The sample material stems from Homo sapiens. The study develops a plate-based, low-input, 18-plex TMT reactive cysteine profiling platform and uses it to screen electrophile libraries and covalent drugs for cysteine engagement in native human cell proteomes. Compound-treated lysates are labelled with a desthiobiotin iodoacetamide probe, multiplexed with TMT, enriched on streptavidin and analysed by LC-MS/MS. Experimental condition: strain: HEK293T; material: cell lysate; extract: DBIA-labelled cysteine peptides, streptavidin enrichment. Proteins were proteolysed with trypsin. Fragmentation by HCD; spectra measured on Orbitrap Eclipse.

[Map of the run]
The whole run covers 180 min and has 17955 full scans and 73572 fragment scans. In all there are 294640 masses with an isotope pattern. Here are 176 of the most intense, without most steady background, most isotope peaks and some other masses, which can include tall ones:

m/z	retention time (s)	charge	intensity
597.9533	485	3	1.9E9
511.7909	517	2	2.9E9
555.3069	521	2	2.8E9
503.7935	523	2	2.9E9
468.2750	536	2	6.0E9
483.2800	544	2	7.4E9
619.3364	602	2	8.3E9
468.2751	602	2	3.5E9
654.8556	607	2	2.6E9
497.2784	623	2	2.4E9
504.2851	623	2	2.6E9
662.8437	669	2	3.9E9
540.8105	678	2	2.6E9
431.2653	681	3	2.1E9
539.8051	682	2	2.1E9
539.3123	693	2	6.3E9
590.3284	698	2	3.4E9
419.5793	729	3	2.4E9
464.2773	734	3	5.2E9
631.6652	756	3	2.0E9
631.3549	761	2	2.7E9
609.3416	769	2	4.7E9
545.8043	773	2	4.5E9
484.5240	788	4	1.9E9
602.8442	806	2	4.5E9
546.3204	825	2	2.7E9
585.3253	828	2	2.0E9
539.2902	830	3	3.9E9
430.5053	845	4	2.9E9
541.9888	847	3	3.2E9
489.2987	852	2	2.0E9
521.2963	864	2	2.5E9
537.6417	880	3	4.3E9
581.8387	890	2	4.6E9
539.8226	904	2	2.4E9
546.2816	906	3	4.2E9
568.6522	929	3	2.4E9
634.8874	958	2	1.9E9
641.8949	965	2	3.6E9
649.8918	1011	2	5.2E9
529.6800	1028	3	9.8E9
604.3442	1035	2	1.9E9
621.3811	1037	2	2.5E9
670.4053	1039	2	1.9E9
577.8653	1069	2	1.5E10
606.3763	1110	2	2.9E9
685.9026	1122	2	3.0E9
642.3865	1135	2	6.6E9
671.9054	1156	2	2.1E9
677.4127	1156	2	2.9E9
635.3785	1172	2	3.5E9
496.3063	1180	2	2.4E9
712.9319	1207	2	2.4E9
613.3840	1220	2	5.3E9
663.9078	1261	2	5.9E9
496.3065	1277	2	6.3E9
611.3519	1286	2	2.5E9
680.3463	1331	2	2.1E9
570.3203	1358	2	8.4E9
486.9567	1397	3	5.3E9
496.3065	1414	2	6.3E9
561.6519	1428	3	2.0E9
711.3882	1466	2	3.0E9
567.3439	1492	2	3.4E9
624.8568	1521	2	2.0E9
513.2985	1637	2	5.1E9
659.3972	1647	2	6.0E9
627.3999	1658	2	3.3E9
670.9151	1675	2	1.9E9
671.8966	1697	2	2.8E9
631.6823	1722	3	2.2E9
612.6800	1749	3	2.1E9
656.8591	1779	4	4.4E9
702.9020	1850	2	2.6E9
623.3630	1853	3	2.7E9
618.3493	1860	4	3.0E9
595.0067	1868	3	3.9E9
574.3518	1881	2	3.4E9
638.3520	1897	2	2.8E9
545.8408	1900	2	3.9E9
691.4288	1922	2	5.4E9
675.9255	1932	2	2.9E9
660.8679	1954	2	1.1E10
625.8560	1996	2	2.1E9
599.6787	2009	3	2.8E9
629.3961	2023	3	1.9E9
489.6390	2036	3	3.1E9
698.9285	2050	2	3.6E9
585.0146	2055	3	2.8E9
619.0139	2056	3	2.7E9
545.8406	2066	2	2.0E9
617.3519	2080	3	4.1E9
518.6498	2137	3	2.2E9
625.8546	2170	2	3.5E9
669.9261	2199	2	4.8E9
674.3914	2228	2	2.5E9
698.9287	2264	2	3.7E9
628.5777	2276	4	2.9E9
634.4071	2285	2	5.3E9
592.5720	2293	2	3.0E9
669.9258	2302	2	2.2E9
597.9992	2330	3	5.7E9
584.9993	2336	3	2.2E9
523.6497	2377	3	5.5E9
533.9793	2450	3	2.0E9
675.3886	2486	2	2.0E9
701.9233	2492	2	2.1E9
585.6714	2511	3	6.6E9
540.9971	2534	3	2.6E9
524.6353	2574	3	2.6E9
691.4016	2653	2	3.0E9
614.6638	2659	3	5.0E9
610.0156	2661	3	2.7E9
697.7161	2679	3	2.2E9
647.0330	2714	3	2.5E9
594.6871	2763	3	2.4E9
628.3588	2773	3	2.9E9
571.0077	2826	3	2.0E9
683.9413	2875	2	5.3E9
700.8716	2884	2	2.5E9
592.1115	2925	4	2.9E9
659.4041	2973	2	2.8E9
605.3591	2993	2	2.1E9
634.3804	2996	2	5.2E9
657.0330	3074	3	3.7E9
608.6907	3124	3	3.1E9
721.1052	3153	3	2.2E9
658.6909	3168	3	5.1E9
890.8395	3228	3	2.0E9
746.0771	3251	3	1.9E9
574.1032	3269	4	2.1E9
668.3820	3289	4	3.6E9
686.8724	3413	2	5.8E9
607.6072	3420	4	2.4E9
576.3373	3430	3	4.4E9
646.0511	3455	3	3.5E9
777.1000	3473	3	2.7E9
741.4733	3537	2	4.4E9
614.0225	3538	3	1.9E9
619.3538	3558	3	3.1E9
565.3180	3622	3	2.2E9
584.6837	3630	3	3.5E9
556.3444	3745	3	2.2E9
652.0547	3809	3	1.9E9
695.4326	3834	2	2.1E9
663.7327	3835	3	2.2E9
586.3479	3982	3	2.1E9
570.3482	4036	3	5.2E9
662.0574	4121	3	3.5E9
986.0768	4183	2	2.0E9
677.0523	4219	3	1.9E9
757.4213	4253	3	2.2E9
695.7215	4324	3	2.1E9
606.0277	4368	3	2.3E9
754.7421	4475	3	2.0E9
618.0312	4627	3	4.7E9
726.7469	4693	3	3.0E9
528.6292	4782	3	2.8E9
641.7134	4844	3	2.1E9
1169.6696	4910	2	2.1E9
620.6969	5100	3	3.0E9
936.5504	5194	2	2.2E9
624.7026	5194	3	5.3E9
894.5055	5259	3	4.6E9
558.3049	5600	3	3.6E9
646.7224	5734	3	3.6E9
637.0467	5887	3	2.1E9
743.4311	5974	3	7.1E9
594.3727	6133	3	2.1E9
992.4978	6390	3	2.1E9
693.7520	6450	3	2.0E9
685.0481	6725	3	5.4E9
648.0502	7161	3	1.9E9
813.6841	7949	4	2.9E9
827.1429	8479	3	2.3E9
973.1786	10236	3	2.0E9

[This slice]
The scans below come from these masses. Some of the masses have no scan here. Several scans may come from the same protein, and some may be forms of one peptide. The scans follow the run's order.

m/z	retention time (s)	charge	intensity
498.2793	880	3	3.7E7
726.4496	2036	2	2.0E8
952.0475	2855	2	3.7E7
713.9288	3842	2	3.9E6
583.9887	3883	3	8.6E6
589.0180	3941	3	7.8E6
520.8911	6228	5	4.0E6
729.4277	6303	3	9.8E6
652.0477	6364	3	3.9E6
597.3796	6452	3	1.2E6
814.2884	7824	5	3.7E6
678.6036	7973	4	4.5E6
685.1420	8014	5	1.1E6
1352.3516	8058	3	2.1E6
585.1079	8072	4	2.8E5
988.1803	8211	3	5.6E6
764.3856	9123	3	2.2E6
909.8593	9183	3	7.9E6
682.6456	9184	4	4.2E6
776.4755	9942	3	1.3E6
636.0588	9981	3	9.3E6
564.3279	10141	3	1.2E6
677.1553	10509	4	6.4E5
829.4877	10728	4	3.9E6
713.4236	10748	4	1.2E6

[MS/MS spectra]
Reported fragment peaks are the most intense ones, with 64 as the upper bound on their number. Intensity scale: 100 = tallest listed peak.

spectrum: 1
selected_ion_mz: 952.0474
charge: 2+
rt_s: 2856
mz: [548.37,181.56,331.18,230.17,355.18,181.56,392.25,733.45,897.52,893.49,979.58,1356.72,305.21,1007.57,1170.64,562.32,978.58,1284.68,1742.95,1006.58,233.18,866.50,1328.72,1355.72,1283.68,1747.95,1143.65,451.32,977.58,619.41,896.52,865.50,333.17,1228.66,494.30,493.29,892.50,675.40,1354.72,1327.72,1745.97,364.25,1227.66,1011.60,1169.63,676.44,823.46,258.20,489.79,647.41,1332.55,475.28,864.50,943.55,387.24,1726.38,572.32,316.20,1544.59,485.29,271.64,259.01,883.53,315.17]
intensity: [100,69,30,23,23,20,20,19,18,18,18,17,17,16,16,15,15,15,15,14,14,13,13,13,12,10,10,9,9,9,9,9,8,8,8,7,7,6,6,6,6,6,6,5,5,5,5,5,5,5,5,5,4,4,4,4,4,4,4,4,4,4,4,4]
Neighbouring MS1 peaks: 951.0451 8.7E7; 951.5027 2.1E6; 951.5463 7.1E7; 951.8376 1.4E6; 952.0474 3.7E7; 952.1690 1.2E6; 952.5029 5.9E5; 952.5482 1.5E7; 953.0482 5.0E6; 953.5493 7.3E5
ID: LK[TMTpro]STC[Carbamidomethyl]IYGGAPK[TMTpro]
How sure: 90%
Other contenders: none
Source protein: Probable ATP-dependent RNA helicase DDX17 (DDX17, Q92841) (or a close relative)
Annotation: [(305.21, "cleaved tag"), (451.32, "y(1)"), (548.37, "y(2)"), (619.41, "y(3)"), (676.44, "y(4)"), (733.45, "y(5)"), (896.52, "y(6)"), (943.55, "precursor-NH3++"), (1007.57, "b(6)"), (1169.63, "y(8)"), (1170.64, "b(7)"), (1227.66, "b(8)"), (1228.66, "b(8) 13C"), (1284.68, "b(9)"), (1355.72, "b(10)"), (1356.72, "b(10) 13C")]

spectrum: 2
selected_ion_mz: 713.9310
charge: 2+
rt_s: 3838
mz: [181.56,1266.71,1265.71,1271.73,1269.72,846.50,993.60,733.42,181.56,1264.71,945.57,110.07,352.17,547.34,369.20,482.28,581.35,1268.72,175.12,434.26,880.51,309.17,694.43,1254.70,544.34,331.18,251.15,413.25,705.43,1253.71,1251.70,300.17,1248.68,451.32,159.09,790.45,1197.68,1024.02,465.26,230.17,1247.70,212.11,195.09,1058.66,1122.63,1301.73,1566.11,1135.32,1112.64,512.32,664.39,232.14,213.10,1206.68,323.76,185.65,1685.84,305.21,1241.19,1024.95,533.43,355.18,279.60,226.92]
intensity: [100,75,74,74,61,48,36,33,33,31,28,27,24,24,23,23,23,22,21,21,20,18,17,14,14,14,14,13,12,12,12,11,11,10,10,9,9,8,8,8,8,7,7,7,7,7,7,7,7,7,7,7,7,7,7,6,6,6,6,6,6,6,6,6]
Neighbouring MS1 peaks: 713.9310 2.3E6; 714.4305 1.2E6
ID: [TMTpro]-ELWLVIHGR
How sure: 99%
Other contenders: none
Source protein: Cytochrome b5 type B (CYB5B, O43169)
Annotation: [(110.07, "H immonium"), (159.09, "W immonium"), (175.12, "y(1)"), (232.14, "y(2)"), (305.21, "cleaved tag"), (352.17, "y(3)-NH3"), (369.20, "y(3)"), (413.25, "int LWL"), (434.26, "b(1)"), (465.26, "y(4)-NH3"), (482.28, "y(4)"), (512.32, "int LWLV"), (547.34, "b(2)"), (581.35, "y(5)"), (694.43, "y(6)"), (705.43, "a(3)"), (733.42, "b(3)"), (846.50, "b(4)"), (880.51, "y(7)"), (945.57, "b(5)"), (993.60, "y(8)"), (1058.66, "b(6)")]

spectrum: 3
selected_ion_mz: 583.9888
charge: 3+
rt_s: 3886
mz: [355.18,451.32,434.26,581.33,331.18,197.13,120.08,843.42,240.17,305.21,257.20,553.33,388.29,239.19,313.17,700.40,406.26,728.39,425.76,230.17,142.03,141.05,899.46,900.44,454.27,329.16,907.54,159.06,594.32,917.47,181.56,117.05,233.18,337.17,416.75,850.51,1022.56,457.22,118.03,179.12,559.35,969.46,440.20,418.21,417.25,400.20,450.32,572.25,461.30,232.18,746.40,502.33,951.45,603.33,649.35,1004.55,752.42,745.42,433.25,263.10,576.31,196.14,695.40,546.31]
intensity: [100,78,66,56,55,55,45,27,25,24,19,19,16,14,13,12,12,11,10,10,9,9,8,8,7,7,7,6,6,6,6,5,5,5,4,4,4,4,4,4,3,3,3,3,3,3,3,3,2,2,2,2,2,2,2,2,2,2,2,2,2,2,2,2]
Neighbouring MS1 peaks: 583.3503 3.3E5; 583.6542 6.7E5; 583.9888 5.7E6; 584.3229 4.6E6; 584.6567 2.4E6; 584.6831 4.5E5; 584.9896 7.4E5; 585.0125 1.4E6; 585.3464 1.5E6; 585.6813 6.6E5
ID: none found

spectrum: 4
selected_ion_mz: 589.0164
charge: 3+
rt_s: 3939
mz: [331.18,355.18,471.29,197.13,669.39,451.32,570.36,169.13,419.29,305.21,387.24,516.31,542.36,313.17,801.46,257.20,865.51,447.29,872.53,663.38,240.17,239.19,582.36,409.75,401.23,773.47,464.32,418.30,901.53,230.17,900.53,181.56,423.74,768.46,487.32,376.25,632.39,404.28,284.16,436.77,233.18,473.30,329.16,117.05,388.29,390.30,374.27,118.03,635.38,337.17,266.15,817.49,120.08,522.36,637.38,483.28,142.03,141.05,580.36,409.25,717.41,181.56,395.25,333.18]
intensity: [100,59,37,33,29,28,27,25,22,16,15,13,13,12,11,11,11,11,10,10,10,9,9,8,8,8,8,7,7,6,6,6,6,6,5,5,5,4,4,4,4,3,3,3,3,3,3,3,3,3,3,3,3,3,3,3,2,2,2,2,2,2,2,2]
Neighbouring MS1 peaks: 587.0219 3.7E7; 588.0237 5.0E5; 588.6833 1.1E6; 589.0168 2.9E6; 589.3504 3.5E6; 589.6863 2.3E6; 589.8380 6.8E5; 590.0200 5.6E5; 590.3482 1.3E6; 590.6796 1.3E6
ID: [TMTpro]-DARGLTPLAYARR as its M+1 isotope
How sure: 30%
Other contenders: something unlisted, probability 70%
Source protein: Arf-GAP with GTPase, ANK repeat and PH domain-containing protein 3 (AGAP3, Q96P47), if the peptide is right
Annotation: [(305.21, "cleaved tag"), (409.25, "b(5)++"), (409.75, "b(5)++ 13C"), (637.38, "y(11)++"), (717.41, "b(11)++"), (817.49, "b(5)"), (900.53, "b(6)-H2O"), (901.53, "b(6)-H2O 13C")]

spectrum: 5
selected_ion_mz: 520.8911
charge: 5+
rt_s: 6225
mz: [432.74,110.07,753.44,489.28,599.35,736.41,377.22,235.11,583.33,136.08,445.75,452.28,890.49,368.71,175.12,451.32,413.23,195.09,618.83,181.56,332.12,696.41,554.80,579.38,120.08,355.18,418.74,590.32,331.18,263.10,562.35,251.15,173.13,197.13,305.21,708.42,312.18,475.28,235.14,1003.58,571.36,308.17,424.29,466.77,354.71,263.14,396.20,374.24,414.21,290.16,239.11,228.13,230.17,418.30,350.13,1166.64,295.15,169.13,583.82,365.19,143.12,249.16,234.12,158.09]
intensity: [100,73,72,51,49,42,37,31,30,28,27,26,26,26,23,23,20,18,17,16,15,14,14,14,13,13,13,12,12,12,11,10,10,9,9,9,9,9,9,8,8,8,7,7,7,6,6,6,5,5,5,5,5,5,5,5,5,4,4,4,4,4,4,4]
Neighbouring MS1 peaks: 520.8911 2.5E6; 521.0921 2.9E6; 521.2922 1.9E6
ID: [TMTpro]-FFHQLMAGVVYLHGIGITHR
How sure: 99%
Other contenders: none
Source protein: Serine/threonine-protein kinase Chk1 (CHEK1, O14757)
Annotation: [(110.07, "H immonium"), (120.08, "F immonium"), (136.08, "Y immonium"), (158.09, "y(1)-NH3"), (175.12, "y(1)"), (195.09, "int HG"), (228.13, "int AGV"), (235.14, "int VY-CO"), (239.11, "int TH"), (251.15, "int LH"), (263.14, "int VY"), (295.15, "y(2)-NH3"), (305.21, "cleaved tag"), (308.17, "int LHG"), (312.18, "y(2)"), (365.19, "int HGIG"), (368.71, "b(3)++"), (377.22, "y(7)++"), (396.20, "y(3)-NH3"), (413.23, "y(3)"), (414.21, "int YLH"), (424.29, "a(1)"), (432.74, "b(4)++"), (445.75, "y(8)++"), (452.28, "b(1)"), (489.28, "b(5)++"), (554.80, "b(6)++"), (571.36, "a(2)"), (583.33, "y(5)"), (583.82, "y(10)++"), (590.32, "b(7)++"), (599.35, "b(2)"), (618.83, "b(8)++"), (696.41, "y(6)"), (708.42, "a(3)"), (736.41, "b(3)"), (753.44, "y(7)"), (890.49, "y(8)"), (1003.58, "y(9)"), (1166.64, "y(10)")]

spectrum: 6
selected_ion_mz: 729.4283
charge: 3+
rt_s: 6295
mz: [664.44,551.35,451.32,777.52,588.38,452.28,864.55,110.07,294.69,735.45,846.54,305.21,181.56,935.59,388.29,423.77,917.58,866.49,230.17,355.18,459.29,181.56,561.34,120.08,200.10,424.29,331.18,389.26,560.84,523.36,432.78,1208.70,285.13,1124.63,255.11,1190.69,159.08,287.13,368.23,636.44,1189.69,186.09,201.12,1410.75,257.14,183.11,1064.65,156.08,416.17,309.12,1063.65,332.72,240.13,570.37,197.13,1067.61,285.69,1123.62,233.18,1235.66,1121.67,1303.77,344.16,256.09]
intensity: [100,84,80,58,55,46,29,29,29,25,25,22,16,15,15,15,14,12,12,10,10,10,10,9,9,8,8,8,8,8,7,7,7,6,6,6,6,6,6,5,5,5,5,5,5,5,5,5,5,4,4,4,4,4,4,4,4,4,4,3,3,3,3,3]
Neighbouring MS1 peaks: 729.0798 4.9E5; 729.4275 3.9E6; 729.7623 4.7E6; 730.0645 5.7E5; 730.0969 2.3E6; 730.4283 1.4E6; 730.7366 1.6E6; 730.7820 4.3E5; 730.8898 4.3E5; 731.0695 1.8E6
ID: [TMTpro]-FVLLSAQGSLMFHK[TMTpro]
How sure: 99%
Other contenders: none
Source protein: Nuclear pore complex protein Nup155 (NUP155, O75694)
Annotation: [(110.07, "H immonium"), (120.08, "F immonium"), (159.08, "int SA"), (183.11, "int LS-H2O"), (186.09, "int QG"), (200.10, "int AQ"), (201.12, "int LS"), (257.14, "int FH-CO"), (285.13, "int FH"), (287.13, "int SAQ"), (294.69, "y(2)++"), (305.21, "cleaved tag"), (344.16, "int SAQG"), (368.23, "y(3)++"), (416.17, "int MFH"), (424.29, "a(1)"), (451.32, "y(1)"), (452.28, "b(1)"), (523.36, "a(2)"), (551.35, "b(2)"), (570.37, "y(2)-H2O"), (588.38, "y(2)"), (636.44, "a(3)"), (664.44, "b(3)"), (735.45, "y(3)"), (777.52, "b(4)"), (846.54, "b(5)-H2O"), (864.55, "b(5)"), (866.49, "y(4)"), (917.58, "b(6)-H2O"), (935.59, "b(6)"), (1063.65, "b(7)"), (1064.65, "b(7) 13C"), (1123.62, "y(7)"), (1189.69, "b(9)-H2O"), (1190.69, "b(9)-H2O 13C")]

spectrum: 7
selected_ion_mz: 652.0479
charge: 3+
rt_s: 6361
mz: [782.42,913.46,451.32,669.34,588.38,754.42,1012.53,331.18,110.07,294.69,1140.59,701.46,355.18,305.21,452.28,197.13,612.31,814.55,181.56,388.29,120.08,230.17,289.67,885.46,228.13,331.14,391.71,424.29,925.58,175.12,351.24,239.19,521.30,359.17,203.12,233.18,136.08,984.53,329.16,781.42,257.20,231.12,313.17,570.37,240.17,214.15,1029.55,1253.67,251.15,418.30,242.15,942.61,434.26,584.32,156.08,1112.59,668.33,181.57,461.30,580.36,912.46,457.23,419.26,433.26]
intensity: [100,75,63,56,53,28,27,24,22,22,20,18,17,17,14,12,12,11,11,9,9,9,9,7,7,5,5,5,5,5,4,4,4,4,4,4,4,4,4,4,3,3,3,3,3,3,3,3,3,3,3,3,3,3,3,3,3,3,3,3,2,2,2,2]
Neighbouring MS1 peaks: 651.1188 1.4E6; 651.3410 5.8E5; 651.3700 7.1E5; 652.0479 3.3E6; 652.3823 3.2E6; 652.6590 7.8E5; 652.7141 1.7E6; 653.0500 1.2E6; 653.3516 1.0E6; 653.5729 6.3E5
ID: [TMTpro]-FC[Carbamidomethyl]GLMVQLLHK[TMTpro]
How sure: 99%
Other contenders: none
Source protein: Ribosomal RNA small subunit methyltransferase NEP1 (EMG1, Q92979)
Annotation: [(110.07, "H immonium"), (120.08, "F immonium"), (203.12, "int MV-CO"), (214.15, "int QL-CO"), (228.13, "int VQ"), (231.12, "int MV"), (242.15, "int QL"), (251.15, "int LH"), (294.69, "y(2)++"), (305.21, "cleaved tag"), (331.14, "int C[Carbamidomethyl]GL"), (351.24, "y(3)++"), (359.17, "int MVQ"), (424.29, "a(1)"), (451.32, "y(1)"), (452.28, "b(1)"), (570.37, "y(2)-H2O"), (584.32, "a(2)"), (588.38, "y(2)"), (612.31, "b(2)"), (669.34, "b(3)"), (701.46, "y(3)"), (754.42, "a(4)"), (782.42, "b(4)"), (814.55, "y(4)"), (885.46, "a(5)"), (913.46, "b(5)"), (925.58, "y(5)-NH3"), (942.61, "y(5)"), (984.53, "a(6)"), (1012.53, "b(6)"), (1112.59, "a(7)"), (1140.59, "b(7)"), (1253.67, "b(8)")]

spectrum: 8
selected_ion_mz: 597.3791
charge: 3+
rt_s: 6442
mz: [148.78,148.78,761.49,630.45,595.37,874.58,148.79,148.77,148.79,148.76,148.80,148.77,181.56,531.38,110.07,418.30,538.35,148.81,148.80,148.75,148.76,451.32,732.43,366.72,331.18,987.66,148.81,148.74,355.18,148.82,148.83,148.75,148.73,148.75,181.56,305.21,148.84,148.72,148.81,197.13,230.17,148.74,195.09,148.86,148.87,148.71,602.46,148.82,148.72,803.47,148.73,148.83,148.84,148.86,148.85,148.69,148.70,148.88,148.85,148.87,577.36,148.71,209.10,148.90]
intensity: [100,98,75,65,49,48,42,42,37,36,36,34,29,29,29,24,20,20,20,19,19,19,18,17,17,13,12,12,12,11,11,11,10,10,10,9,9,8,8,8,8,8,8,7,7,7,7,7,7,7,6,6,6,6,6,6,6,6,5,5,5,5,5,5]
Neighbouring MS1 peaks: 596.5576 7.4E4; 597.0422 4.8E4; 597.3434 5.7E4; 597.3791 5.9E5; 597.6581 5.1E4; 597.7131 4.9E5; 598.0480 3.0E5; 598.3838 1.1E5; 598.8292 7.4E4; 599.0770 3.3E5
ID: [TMTpro]-LLVMLLAHGSK[TMTpro]
How sure: 99%
Other contenders: none
Source protein: Arf-GAP with GTPase, ANK repeat and PH domain-containing protein 3 (AGAP3, Q96P47)
Annotation: [(110.07, "H immonium"), (305.21, "cleaved tag"), (366.72, "y(4)++"), (418.30, "b(1)"), (451.32, "y(1)"), (531.38, "b(2)"), (538.35, "y(2)"), (577.36, "y(3)-H2O"), (595.37, "y(3)"), (602.46, "a(3)"), (630.45, "b(3)"), (732.43, "y(4)"), (761.49, "b(4)"), (803.47, "y(5)"), (874.58, "b(5)"), (987.66, "b(6)")]

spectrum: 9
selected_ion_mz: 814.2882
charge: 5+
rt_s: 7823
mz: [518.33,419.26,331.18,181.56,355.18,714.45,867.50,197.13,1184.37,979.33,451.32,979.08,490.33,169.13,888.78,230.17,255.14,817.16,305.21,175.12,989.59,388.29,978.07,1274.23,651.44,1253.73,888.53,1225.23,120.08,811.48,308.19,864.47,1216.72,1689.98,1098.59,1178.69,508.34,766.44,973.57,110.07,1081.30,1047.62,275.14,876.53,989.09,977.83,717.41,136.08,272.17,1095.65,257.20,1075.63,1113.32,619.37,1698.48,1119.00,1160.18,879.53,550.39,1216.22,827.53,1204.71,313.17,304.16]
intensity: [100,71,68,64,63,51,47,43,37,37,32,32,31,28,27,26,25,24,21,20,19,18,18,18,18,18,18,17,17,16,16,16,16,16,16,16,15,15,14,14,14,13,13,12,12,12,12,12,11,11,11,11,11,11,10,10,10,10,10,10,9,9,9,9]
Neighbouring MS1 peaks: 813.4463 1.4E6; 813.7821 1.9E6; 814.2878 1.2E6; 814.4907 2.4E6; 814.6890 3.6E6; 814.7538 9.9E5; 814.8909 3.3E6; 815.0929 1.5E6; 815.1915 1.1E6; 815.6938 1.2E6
ID: [TMTpro]-NVPVITGSK[TMTpro]DLQNVNITLRILFRPVASQLPR
How sure: 60%
Other contenders: something unlisted, probability 40%
Source protein: Prohibitin 1 (PHB1, P35232), if the peptide is right
Annotation: [(120.08, "F immonium"), (175.12, "y(1)"), (255.14, "y(2)-NH3"), (272.17, "y(2)"), (305.21, "cleaved tag"), (419.26, "b(1)"), (490.33, "a(2)"), (518.33, "b(2)"), (714.45, "b(4)"), (827.53, "b(5)"), (867.50, "y(8)"), (979.08, "b(13)-H2O++"), (989.09, "y(17)-NH3++"), (989.59, "y(17)-NH3++ 13C"), (1095.65, "y(19)-NH3++"), (1216.22, "y(21)-NH3++"), (1216.72, "y(21)-NH3++ 13C")]

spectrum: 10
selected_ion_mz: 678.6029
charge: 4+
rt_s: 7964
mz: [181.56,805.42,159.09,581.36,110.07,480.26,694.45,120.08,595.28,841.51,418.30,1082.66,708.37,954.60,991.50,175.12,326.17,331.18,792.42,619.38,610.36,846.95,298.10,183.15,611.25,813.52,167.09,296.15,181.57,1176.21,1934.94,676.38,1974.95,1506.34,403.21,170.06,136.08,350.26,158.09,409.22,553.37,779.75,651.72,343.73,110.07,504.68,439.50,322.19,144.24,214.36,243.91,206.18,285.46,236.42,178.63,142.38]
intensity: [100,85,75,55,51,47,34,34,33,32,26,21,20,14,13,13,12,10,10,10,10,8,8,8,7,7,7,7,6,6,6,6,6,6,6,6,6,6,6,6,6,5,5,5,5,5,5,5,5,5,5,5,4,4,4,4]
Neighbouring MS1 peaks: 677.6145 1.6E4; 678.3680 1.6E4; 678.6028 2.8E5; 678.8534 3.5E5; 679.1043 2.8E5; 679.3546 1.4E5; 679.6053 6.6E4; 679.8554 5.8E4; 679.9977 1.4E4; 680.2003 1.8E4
ID: [TMTpro]-LYLFLQHC[Carbamidomethyl]FGHWPLDASFR
How sure: 99%
Other contenders: none
Source protein: Sphingomyelin phosphodiesterase 4 (SMPD4, Q9NXE4)
Annotation: [(110.07, "H immonium"), (120.08, "F immonium"), (136.08, "Y immonium"), (158.09, "y(1)-NH3"), (159.09, "W immonium"), (175.12, "y(1)"), (298.10, "int HC[Carbamidomethyl]"), (322.19, "y(2)"), (326.17, "int PLD"), (403.21, "y(7)++"), (409.22, "y(3)"), (418.30, "b(1)"), (480.26, "y(4)"), (553.37, "a(2)"), (581.36, "b(2)"), (595.28, "y(5)"), (610.36, "b(7)++"), (694.45, "b(3)"), (708.37, "y(6)"), (792.42, "b(10)++"), (805.42, "y(7)"), (813.52, "a(4)"), (841.51, "b(4)"), (954.60, "b(5)"), (991.50, "y(8)"), (1082.66, "b(6)")]

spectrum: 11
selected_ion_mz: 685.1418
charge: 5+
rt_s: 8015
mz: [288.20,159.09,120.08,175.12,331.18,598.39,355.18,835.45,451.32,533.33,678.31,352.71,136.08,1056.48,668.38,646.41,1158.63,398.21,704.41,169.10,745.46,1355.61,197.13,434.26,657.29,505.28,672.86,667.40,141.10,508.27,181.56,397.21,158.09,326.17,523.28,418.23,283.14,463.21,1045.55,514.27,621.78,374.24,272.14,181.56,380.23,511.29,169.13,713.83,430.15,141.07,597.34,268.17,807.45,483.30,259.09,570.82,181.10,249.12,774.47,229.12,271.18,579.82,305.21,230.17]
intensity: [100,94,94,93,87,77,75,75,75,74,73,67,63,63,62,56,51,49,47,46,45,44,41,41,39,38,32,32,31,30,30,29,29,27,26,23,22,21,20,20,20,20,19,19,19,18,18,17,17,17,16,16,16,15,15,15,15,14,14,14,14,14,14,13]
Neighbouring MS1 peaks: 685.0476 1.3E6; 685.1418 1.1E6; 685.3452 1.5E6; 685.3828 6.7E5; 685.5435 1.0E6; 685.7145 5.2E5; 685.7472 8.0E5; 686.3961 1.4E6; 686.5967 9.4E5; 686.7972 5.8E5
ID: [TMTpro]-FDDSDTEQIAEEGDDNLANSASPSK[TMTpro]R as its M+2 isotope
How sure: 45%
Other contenders: [TMTpro]-FDDSDTEQIAEEGDDNLAN[Deamidated]SASPSK[TMTpro]R as its M+1 isotope, probability 5%; something unlisted, probability 50%
Source protein: 1-phosphatidylinositol 3-phosphate 5-kinase (PIKFYVE, Q9Y2I7), if the peptide is right
Annotation under the best match: [(120.08, "F immonium"), (158.09, "y(1)-NH3"), (175.12, "y(1)"), (305.21, "cleaved tag"), (774.47, "y(4)-NH3"), (1355.61, "b(9)")]

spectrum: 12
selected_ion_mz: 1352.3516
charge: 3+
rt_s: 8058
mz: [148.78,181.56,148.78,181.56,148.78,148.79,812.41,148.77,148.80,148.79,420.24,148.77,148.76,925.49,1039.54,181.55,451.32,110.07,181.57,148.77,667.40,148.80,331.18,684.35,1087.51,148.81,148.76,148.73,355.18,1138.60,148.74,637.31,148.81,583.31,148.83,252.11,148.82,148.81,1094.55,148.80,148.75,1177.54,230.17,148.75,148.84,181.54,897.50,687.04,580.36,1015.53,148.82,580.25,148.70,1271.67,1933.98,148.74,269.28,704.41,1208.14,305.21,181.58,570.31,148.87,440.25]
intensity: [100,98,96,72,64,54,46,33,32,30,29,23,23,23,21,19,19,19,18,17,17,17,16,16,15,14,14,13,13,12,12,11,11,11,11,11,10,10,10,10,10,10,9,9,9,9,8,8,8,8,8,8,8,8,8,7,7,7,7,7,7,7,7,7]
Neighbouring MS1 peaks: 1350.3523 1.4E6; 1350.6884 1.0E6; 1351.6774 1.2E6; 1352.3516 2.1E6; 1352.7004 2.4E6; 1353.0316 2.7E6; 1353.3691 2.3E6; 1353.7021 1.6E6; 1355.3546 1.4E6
ID: [TMTpro]-DYTQINVGNLELSANHNILQIVDVC[Carbamidomethyl]MESEK[TMTpro]
How sure: 90%
Other contenders: none
Source protein: Probable ATP-dependent RNA helicase DDX17 (DDX17, Q92841)
Annotation: [(110.07, "H immonium"), (305.21, "cleaved tag"), (420.24, "b(1)"), (451.32, "y(1)"), (580.36, "y(2)"), (583.31, "b(2)"), (667.40, "y(3)"), (684.35, "b(3)"), (812.41, "b(4)"), (897.50, "a(5)"), (925.49, "b(5)"), (1039.54, "b(6)"), (1087.51, "y(6)"), (1094.55, "b(17)++"), (1138.60, "b(7)"), (1271.67, "b(20)++")]

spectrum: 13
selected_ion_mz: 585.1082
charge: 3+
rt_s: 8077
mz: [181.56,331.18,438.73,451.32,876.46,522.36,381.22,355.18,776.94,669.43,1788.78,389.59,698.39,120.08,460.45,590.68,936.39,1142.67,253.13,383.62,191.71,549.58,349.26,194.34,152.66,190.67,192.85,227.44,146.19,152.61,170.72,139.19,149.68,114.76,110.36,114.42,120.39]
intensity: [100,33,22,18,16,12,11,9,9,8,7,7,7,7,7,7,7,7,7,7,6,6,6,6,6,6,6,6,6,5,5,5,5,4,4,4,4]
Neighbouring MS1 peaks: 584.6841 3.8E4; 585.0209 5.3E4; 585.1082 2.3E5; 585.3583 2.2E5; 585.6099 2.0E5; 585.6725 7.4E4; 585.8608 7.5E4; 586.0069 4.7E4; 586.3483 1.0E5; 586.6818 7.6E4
ID: no reliable match

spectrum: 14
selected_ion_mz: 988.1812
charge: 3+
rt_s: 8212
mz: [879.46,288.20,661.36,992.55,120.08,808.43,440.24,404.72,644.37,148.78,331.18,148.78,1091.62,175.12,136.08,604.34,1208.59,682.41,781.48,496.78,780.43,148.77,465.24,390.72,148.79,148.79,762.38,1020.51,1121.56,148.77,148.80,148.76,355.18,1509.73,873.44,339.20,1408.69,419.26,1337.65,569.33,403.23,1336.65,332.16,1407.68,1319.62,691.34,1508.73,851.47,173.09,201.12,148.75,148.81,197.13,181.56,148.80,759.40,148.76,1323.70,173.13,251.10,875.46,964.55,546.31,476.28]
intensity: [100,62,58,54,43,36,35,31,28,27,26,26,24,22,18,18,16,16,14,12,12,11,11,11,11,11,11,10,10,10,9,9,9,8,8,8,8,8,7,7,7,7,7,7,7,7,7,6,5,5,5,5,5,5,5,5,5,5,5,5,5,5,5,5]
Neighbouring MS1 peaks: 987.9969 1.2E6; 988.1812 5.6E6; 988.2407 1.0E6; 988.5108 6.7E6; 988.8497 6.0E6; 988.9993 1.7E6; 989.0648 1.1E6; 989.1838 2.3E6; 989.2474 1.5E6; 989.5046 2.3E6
ID: [TMTpro]-NGQGFALVYSITAQSTFNDLQDLR
How sure: 99%
Other contenders: none
Source protein: Ras-related protein Rap-1A (RAP1A, P62834) (or a close relative)
Annotation: [(120.08, "F immonium"), (136.08, "Y immonium"), (173.09, "int TA"), (173.13, "int SI-CO"), (175.12, "y(1)"), (201.12, "int SI"), (251.10, "int YS"), (288.20, "y(2)"), (403.23, "y(3)"), (419.26, "b(1)"), (476.28, "b(2)"), (604.34, "b(3)"), (644.37, "y(5)"), (661.36, "b(4)"), (759.40, "y(6)"), (780.43, "a(5)"), (808.43, "b(5)"), (851.47, "a(6)"), (873.44, "y(7)"), (879.46, "b(6)"), (964.55, "a(7)"), (992.55, "b(7)"), (1020.51, "y(8)"), (1091.62, "b(8)"), (1121.56, "y(9)"), (1208.59, "y(10)"), (1319.62, "y(11)-NH3"), (1323.70, "b(10)-H2O"), (1336.65, "y(11)"), (1337.65, "y(11) 13C"), (1407.68, "y(12)"), (1408.69, "y(12) 13C"), (1508.73, "y(13)"), (1509.73, "y(13) 13C")]

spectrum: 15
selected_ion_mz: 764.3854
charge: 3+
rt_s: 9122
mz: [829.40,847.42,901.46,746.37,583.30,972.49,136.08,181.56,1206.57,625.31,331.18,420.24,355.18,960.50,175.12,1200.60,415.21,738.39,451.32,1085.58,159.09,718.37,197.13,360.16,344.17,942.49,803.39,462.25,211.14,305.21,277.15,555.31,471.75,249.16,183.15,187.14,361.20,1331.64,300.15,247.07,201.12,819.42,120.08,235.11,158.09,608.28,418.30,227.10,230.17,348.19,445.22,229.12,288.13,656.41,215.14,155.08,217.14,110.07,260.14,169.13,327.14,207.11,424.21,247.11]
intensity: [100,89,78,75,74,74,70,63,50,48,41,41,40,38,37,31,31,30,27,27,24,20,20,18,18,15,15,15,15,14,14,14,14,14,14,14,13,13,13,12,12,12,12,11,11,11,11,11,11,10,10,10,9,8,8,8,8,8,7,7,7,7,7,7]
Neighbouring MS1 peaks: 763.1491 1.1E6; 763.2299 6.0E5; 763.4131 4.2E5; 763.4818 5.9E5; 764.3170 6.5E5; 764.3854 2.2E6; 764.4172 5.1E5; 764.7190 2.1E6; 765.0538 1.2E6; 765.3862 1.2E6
ID: [TMTpro]-DYYTLMDIAYIYTWR
How sure: 99%
Other contenders: none
Source protein: Polycomb complex protein BMI-1 (BMI1, P35226)
Annotation: [(136.08, "Y immonium"), (158.09, "y(1)-NH3"), (159.09, "W immonium"), (175.12, "y(1)"), (187.14, "int TL-CO"), (197.13, "int TL-H2O"), (201.12, "int DI-CO"), (207.11, "int AY-CO"), (215.14, "int TL"), (229.12, "int DI"), (235.11, "int AY"), (247.07, "int MD"), (249.16, "int YI-CO"), (260.14, "int TW-CO"), (277.15, "int YI"), (288.13, "int TW"), (300.15, "int DIA"), (305.21, "cleaved tag"), (344.17, "y(2)-NH3"), (348.19, "int IAY"), (360.16, "int LMD"), (361.20, "y(2)"), (420.24, "b(1)"), (445.22, "y(3)-NH3"), (462.25, "y(3)"), (555.31, "a(2)"), (583.30, "b(2)"), (608.28, "y(4)-NH3"), (625.31, "y(4)"), (718.37, "a(3)"), (738.39, "y(5)"), (746.37, "b(3)"), (819.42, "a(4)"), (829.40, "b(4)-H2O"), (847.42, "b(4)"), (901.46, "y(6)"), (942.49, "b(5)-H2O"), (960.50, "b(5)"), (972.49, "y(7)"), (1085.58, "y(8)"), (1200.60, "y(9)"), (1206.57, "b(7)"), (1331.64, "y(10)")]

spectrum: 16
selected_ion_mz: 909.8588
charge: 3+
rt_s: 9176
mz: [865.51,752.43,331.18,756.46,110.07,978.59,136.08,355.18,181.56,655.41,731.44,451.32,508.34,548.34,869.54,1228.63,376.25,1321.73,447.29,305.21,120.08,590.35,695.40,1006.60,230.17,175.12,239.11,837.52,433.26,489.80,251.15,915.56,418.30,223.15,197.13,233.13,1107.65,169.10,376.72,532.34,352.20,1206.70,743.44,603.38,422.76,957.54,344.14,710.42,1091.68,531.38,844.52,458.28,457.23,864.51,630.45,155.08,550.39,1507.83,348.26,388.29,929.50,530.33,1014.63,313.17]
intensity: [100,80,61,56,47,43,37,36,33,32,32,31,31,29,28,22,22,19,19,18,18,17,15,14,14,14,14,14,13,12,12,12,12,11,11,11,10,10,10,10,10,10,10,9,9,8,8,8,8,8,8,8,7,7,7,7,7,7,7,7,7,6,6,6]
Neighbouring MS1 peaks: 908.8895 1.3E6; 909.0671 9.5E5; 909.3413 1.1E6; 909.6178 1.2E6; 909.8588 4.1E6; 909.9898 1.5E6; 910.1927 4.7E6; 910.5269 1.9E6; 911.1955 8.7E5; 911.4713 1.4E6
ID: [TMTpro]-AATFGLILDDVSLTHLTFGK[TMTpro]
How sure: 99%
Other contenders: none
Source protein: Prohibitin 1 (PHB1, P35232)
Annotation: [(110.07, "H immonium"), (120.08, "F immonium"), (223.15, "int HL-CO"), (239.11, "int TH"), (251.15, "int HL"), (305.21, "cleaved tag"), (344.14, "int LDD"), (348.26, "a(1)"), (352.20, "int LTH"), (376.25, "b(1)"), (447.29, "b(2)"), (451.32, "y(1)"), (457.23, "int ILDD"), (508.34, "y(2)"), (530.33, "b(3)-H2O"), (548.34, "b(3)"), (655.41, "y(3)"), (695.40, "b(4)"), (752.43, "b(5)"), (756.46, "y(4)"), (837.52, "a(6)"), (865.51, "b(6)"), (869.54, "y(5)"), (978.59, "b(7)"), (1006.60, "y(6)"), (1091.68, "b(8)"), (1107.65, "y(7)"), (1206.70, "b(9)"), (1321.73, "b(10)"), (1507.83, "b(12)")]

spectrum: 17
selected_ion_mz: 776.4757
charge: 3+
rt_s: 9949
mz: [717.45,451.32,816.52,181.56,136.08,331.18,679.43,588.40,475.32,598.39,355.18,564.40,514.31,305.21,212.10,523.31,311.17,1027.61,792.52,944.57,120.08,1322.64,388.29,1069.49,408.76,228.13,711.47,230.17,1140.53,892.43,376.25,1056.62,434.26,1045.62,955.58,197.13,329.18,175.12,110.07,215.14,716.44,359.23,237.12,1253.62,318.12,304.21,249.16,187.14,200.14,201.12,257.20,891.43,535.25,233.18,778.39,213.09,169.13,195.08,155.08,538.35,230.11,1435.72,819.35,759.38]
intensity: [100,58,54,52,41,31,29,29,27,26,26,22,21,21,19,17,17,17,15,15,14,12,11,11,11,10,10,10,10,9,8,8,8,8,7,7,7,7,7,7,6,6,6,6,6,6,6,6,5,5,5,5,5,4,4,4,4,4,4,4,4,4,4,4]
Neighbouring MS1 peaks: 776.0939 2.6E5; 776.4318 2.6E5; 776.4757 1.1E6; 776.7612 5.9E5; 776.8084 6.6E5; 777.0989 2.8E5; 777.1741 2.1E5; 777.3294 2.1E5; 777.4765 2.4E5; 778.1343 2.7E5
ID: [TMTpro]-AVIEVQTLITYIDLK[TMTpro]
How sure: 99%
Other contenders: none
Source protein: BAG family molecular chaperone regulator 5 (BAG5, Q9UL15)
Annotation: [(136.08, "Y immonium"), (187.14, "int TL-CO"), (197.13, "int TL-H2O"), (200.14, "int VQ-CO"), (212.10, "int QT-H2O"), (215.14, "int TL"), (228.13, "int VQ"), (230.11, "int QT"), (305.21, "cleaved tag"), (311.17, "int VQT-H2O"), (329.18, "int VQT"), (376.25, "b(1)"), (451.32, "y(1)"), (475.32, "b(2)"), (564.40, "y(2)"), (588.40, "b(3)"), (679.43, "y(3)"), (717.45, "b(4)"), (792.52, "y(4)"), (816.52, "b(5)"), (944.57, "b(6)"), (955.58, "y(5)"), (1027.61, "b(7)-H2O"), (1045.62, "b(7)"), (1056.62, "y(6)")]

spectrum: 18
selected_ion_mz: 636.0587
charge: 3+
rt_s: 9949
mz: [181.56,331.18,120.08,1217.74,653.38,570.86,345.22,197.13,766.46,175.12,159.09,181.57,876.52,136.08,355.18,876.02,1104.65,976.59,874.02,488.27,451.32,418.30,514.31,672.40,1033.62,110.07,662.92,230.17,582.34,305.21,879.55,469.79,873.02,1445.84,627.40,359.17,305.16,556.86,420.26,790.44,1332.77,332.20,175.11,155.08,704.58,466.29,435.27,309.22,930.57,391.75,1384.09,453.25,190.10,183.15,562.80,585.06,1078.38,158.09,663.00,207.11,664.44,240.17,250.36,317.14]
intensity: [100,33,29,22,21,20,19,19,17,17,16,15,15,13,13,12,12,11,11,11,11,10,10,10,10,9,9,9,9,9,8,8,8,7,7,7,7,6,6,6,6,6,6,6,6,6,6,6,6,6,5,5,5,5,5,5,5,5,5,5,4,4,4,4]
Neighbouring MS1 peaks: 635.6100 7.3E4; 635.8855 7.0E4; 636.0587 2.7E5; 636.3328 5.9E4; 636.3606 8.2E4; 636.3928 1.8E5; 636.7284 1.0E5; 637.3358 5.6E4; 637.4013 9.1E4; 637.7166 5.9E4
ID: [TMTpro]-RLDLAGPLLAFLFR
How sure: 99%
Other contenders: none
Source protein: DNA-directed RNA polymerase II subunit RPB2 (POLR2B, P30876)
Annotation: [(120.08, "F immonium"), (158.09, "y(1)-NH3"), (175.12, "y(1)"), (305.16, "y(2)-NH3"), (305.21, "cleaved tag"), (332.20, "int LAF"), (345.22, "b(3)++"), (435.27, "y(3)"), (514.31, "b(7)++"), (570.86, "b(8)++"), (582.34, "y(4)"), (627.40, "b(9)++"), (653.38, "y(5)"), (662.92, "b(10)++"), (672.40, "b(3)-NH3"), (766.46, "y(6)"), (879.55, "y(7)"), (930.57, "b(6)"), (976.59, "y(8)"), (1033.62, "y(9)"), (1104.65, "y(10)"), (1217.74, "y(11)"), (1332.77, "y(12)"), (1445.84, "y(13)")]

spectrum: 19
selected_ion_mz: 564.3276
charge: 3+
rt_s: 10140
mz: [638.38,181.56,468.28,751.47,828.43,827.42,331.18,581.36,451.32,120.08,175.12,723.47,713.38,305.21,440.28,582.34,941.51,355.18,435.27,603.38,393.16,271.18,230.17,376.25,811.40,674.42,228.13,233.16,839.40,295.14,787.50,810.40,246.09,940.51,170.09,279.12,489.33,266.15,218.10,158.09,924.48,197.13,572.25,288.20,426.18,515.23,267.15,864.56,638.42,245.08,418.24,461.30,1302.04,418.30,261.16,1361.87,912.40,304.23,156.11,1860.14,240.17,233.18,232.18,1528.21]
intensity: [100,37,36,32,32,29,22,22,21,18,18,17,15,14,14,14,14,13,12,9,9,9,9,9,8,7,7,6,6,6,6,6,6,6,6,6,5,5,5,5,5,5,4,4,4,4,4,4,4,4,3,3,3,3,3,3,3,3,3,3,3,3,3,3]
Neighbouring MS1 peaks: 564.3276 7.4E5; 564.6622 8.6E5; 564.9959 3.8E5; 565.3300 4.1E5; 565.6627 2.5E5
ID: [TMTpro]-YLGIINMFFIR
How sure: 99%
Other contenders: none
Source protein: C2 domain-containing protein 5 (C2CD5, Q86YS7)
Annotation: [(120.08, "F immonium"), (158.09, "y(1)-NH3"), (175.12, "y(1)"), (218.10, "int NM-CO"), (228.13, "int IN"), (233.16, "int FI-CO"), (246.09, "int NM"), (261.16, "int FI"), (267.15, "int FF-CO"), (271.18, "y(2)-NH3"), (279.12, "int MF"), (288.20, "y(2)"), (295.14, "int FF"), (305.21, "cleaved tag"), (393.16, "int NMF"), (418.24, "y(3)-NH3"), (426.18, "int MFF"), (435.27, "y(3)"), (440.28, "a(1)"), (468.28, "b(1)"), (581.36, "b(2)"), (582.34, "y(4)"), (638.38, "b(3)"), (713.38, "y(5)"), (723.47, "a(4)"), (751.47, "b(4)"), (810.40, "y(6)-NH3"), (827.42, "y(6)"), (864.56, "b(5)"), (940.51, "y(7)")]

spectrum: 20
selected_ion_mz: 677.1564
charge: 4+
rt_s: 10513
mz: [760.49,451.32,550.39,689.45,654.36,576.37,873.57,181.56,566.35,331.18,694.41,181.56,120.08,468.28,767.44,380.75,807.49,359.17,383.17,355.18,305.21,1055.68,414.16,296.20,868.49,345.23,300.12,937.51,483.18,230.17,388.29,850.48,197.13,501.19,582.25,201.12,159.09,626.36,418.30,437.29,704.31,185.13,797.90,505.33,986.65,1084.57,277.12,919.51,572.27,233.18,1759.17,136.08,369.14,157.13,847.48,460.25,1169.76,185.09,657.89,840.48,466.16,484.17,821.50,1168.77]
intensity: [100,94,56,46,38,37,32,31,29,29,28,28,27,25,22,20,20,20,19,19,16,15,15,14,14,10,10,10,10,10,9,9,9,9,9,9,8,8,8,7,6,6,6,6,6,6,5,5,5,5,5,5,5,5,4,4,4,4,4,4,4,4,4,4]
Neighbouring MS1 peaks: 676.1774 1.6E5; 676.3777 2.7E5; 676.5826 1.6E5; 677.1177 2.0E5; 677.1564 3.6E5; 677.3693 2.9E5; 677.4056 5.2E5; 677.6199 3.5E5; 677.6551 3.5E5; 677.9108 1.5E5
ID: [TMTpro]-LSALALLSLLPSDNSVIQDK[TMTpro]
How sure: 99%
Other contenders: none
Source protein: Importin-11 (IPO11, Q9UI26)
Annotation: [(157.13, "int AL-CO"), (185.09, "int PS"), (185.13, "int AL"), (201.12, "int LS"), (300.12, "int PSD"), (305.21, "cleaved tag"), (414.16, "int PSDN"), (418.30, "b(1)"), (451.32, "y(1)"), (501.19, "int PSDNS"), (505.33, "b(2)"), (566.35, "y(2)"), (576.37, "b(3)"), (689.45, "b(4)"), (694.41, "y(3)"), (760.49, "b(5)"), (807.49, "y(4)"), (873.57, "b(6)"), (986.65, "b(7)"), (1055.68, "b(8)-H2O"), (1168.77, "b(9)-H2O")]

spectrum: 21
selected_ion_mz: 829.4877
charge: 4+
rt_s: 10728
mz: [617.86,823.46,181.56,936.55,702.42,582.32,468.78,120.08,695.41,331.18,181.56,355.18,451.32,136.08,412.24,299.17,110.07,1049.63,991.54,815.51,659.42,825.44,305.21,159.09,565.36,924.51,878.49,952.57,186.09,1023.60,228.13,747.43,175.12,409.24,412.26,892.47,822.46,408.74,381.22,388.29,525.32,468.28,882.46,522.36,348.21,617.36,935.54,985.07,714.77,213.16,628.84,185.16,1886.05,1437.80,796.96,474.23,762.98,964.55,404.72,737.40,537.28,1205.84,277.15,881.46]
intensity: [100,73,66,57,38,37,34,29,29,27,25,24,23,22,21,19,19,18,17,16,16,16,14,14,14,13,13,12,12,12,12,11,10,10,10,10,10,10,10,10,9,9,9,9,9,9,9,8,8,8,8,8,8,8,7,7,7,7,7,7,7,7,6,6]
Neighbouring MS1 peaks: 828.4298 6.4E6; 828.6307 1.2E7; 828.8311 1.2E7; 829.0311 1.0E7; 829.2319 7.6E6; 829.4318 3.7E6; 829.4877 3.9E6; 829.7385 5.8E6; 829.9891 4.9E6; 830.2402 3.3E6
ID: [TMTpro]-YNLQLINALVLYVGTQAIAHIHNK[TMTpro]
How sure: 99%
Other contenders: none
Source protein: CCR4-NOT transcription complex subunit 1 (CNOT1, A5YKK6)
Annotation: [(110.07, "H immonium"), (136.08, "Y immonium"), (299.17, "int INA"), (305.21, "cleaved tag"), (412.26, "int LINA"), (451.32, "y(1)"), (468.28, "b(1)"), (565.36, "y(2)"), (582.32, "b(2)"), (695.41, "b(3)"), (702.42, "y(3)"), (747.43, "y(11)++"), (796.96, "y(12)++"), (815.51, "y(4)"), (823.46, "b(4)"), (878.49, "y(13)++"), (935.54, "y(5)-NH3"), (936.55, "b(5)"), (952.57, "y(5)"), (1023.60, "y(6)"), (1049.63, "b(6)")]

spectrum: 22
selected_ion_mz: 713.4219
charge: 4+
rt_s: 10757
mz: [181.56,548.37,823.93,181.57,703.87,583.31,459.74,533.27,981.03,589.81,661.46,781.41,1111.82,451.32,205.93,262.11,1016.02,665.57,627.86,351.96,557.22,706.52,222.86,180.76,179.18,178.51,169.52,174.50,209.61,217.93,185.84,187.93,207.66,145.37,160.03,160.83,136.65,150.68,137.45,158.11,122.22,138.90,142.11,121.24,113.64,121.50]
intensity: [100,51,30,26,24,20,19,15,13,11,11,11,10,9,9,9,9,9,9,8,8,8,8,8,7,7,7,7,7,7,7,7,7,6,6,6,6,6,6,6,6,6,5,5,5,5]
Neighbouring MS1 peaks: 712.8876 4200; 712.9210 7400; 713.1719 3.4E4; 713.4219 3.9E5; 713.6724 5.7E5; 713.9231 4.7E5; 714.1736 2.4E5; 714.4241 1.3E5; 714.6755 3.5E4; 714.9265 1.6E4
ID: [TMTpro]-YDPTHFILNTASLLSVLIPK[TMTpro]
How sure: 90%
Other contenders: none
Source protein: ORM1-like protein 1 (ORMDL1, Q9P0S3)
Annotation: [(451.32, "y(1)"), (459.74, "b(5)++"), (533.27, "b(6)++"), (548.37, "y(2)"), (583.31, "b(2)"), (589.81, "b(7)++"), (661.46, "y(3)"), (781.41, "b(4)"), (823.93, "b(12)-H2O++")]

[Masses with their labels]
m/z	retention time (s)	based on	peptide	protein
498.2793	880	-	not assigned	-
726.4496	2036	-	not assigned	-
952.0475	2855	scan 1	LK[TMTpro]STC[Carbamidomethyl]IYGGAPK[TMTpro]	DDX17 (or a close relative)
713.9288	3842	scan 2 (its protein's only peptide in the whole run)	[TMTpro]-ELWLVIHGR	CYB5B (rests on one peptide)
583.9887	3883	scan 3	not assigned	-
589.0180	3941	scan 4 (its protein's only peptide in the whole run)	[TMTpro]-DARGLTPLAYARR as its M+1 isotope (only a guess)	AGAP3, if the peptide is right (rests on one peptide)
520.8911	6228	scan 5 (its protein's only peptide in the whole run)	[TMTpro]-FFHQLMAGVVYLHGIGITHR	CHEK1 (rests on one peptide)
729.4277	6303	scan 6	[TMTpro]-FVLLSAQGSLMFHK[TMTpro]	NUP155
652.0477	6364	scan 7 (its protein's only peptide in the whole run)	[TMTpro]-FC[Carbamidomethyl]GLMVQLLHK[TMTpro]	EMG1 (rests on one peptide)
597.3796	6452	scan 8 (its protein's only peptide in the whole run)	[TMTpro]-LLVMLLAHGSK[TMTpro]	AGAP3 (rests on one peptide)
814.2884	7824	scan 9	[TMTpro]-NVPVITGSK[TMTpro]DLQNVNITLRILFRPVASQLPR (uncertain)	PHB1, if the peptide is right
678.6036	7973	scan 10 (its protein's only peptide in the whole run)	[TMTpro]-LYLFLQHC[Carbamidomethyl]FGHWPLDASFR	SMPD4 (rests on one peptide)
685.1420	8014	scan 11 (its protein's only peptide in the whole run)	[TMTpro]-FDDSDTEQIAEEGDDNLANSASPSK[TMTpro]R as its M+2 isotope (only a guess)	PIKFYVE, if the peptide is right (rests on one peptide)
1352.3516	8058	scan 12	[TMTpro]-DYTQINVGNLELSANHNILQIVDVC[Carbamidomethyl]MESEK[TMTpro]	DDX17
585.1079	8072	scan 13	not assigned	-
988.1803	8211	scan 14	[TMTpro]-NGQGFALVYSITAQSTFNDLQDLR	RAP1A (or a close relative)
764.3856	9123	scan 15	[TMTpro]-DYYTLMDIAYIYTWR	BMI1
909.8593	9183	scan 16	[TMTpro]-AATFGLILDDVSLTHLTFGK[TMTpro]	PHB1
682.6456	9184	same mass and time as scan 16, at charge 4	[TMTpro]-AATFGLILDDVSLTHLTFGK[TMTpro]	PHB1
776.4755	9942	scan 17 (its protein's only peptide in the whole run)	[TMTpro]-AVIEVQTLITYIDLK[TMTpro]	BAG5 (rests on one peptide)
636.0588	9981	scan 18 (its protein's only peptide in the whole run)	[TMTpro]-RLDLAGPLLAFLFR	POLR2B (rests on one peptide)
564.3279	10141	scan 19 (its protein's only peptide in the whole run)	[TMTpro]-YLGIINMFFIR	C2CD5 (rests on one peptide)
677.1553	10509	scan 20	[TMTpro]-LSALALLSLLPSDNSVIQDK[TMTpro]	IPO11
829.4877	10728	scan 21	[TMTpro]-YNLQLINALVLYVGTQAIAHIHNK[TMTpro]	CNOT1
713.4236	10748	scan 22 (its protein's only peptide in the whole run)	[TMTpro]-YDPTHFILNTASLLSVLIPK[TMTpro]	ORMDL1 (rests on one peptide)

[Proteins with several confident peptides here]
- Scans 1 and 12: 2 peptides of Probable ATP-dependent RNA helicase DDX17 (DDX17, Q92841). These scans cover residues 273-284 and 373-402 of its 729 residues. 1 of the peptides could also come from a close relative.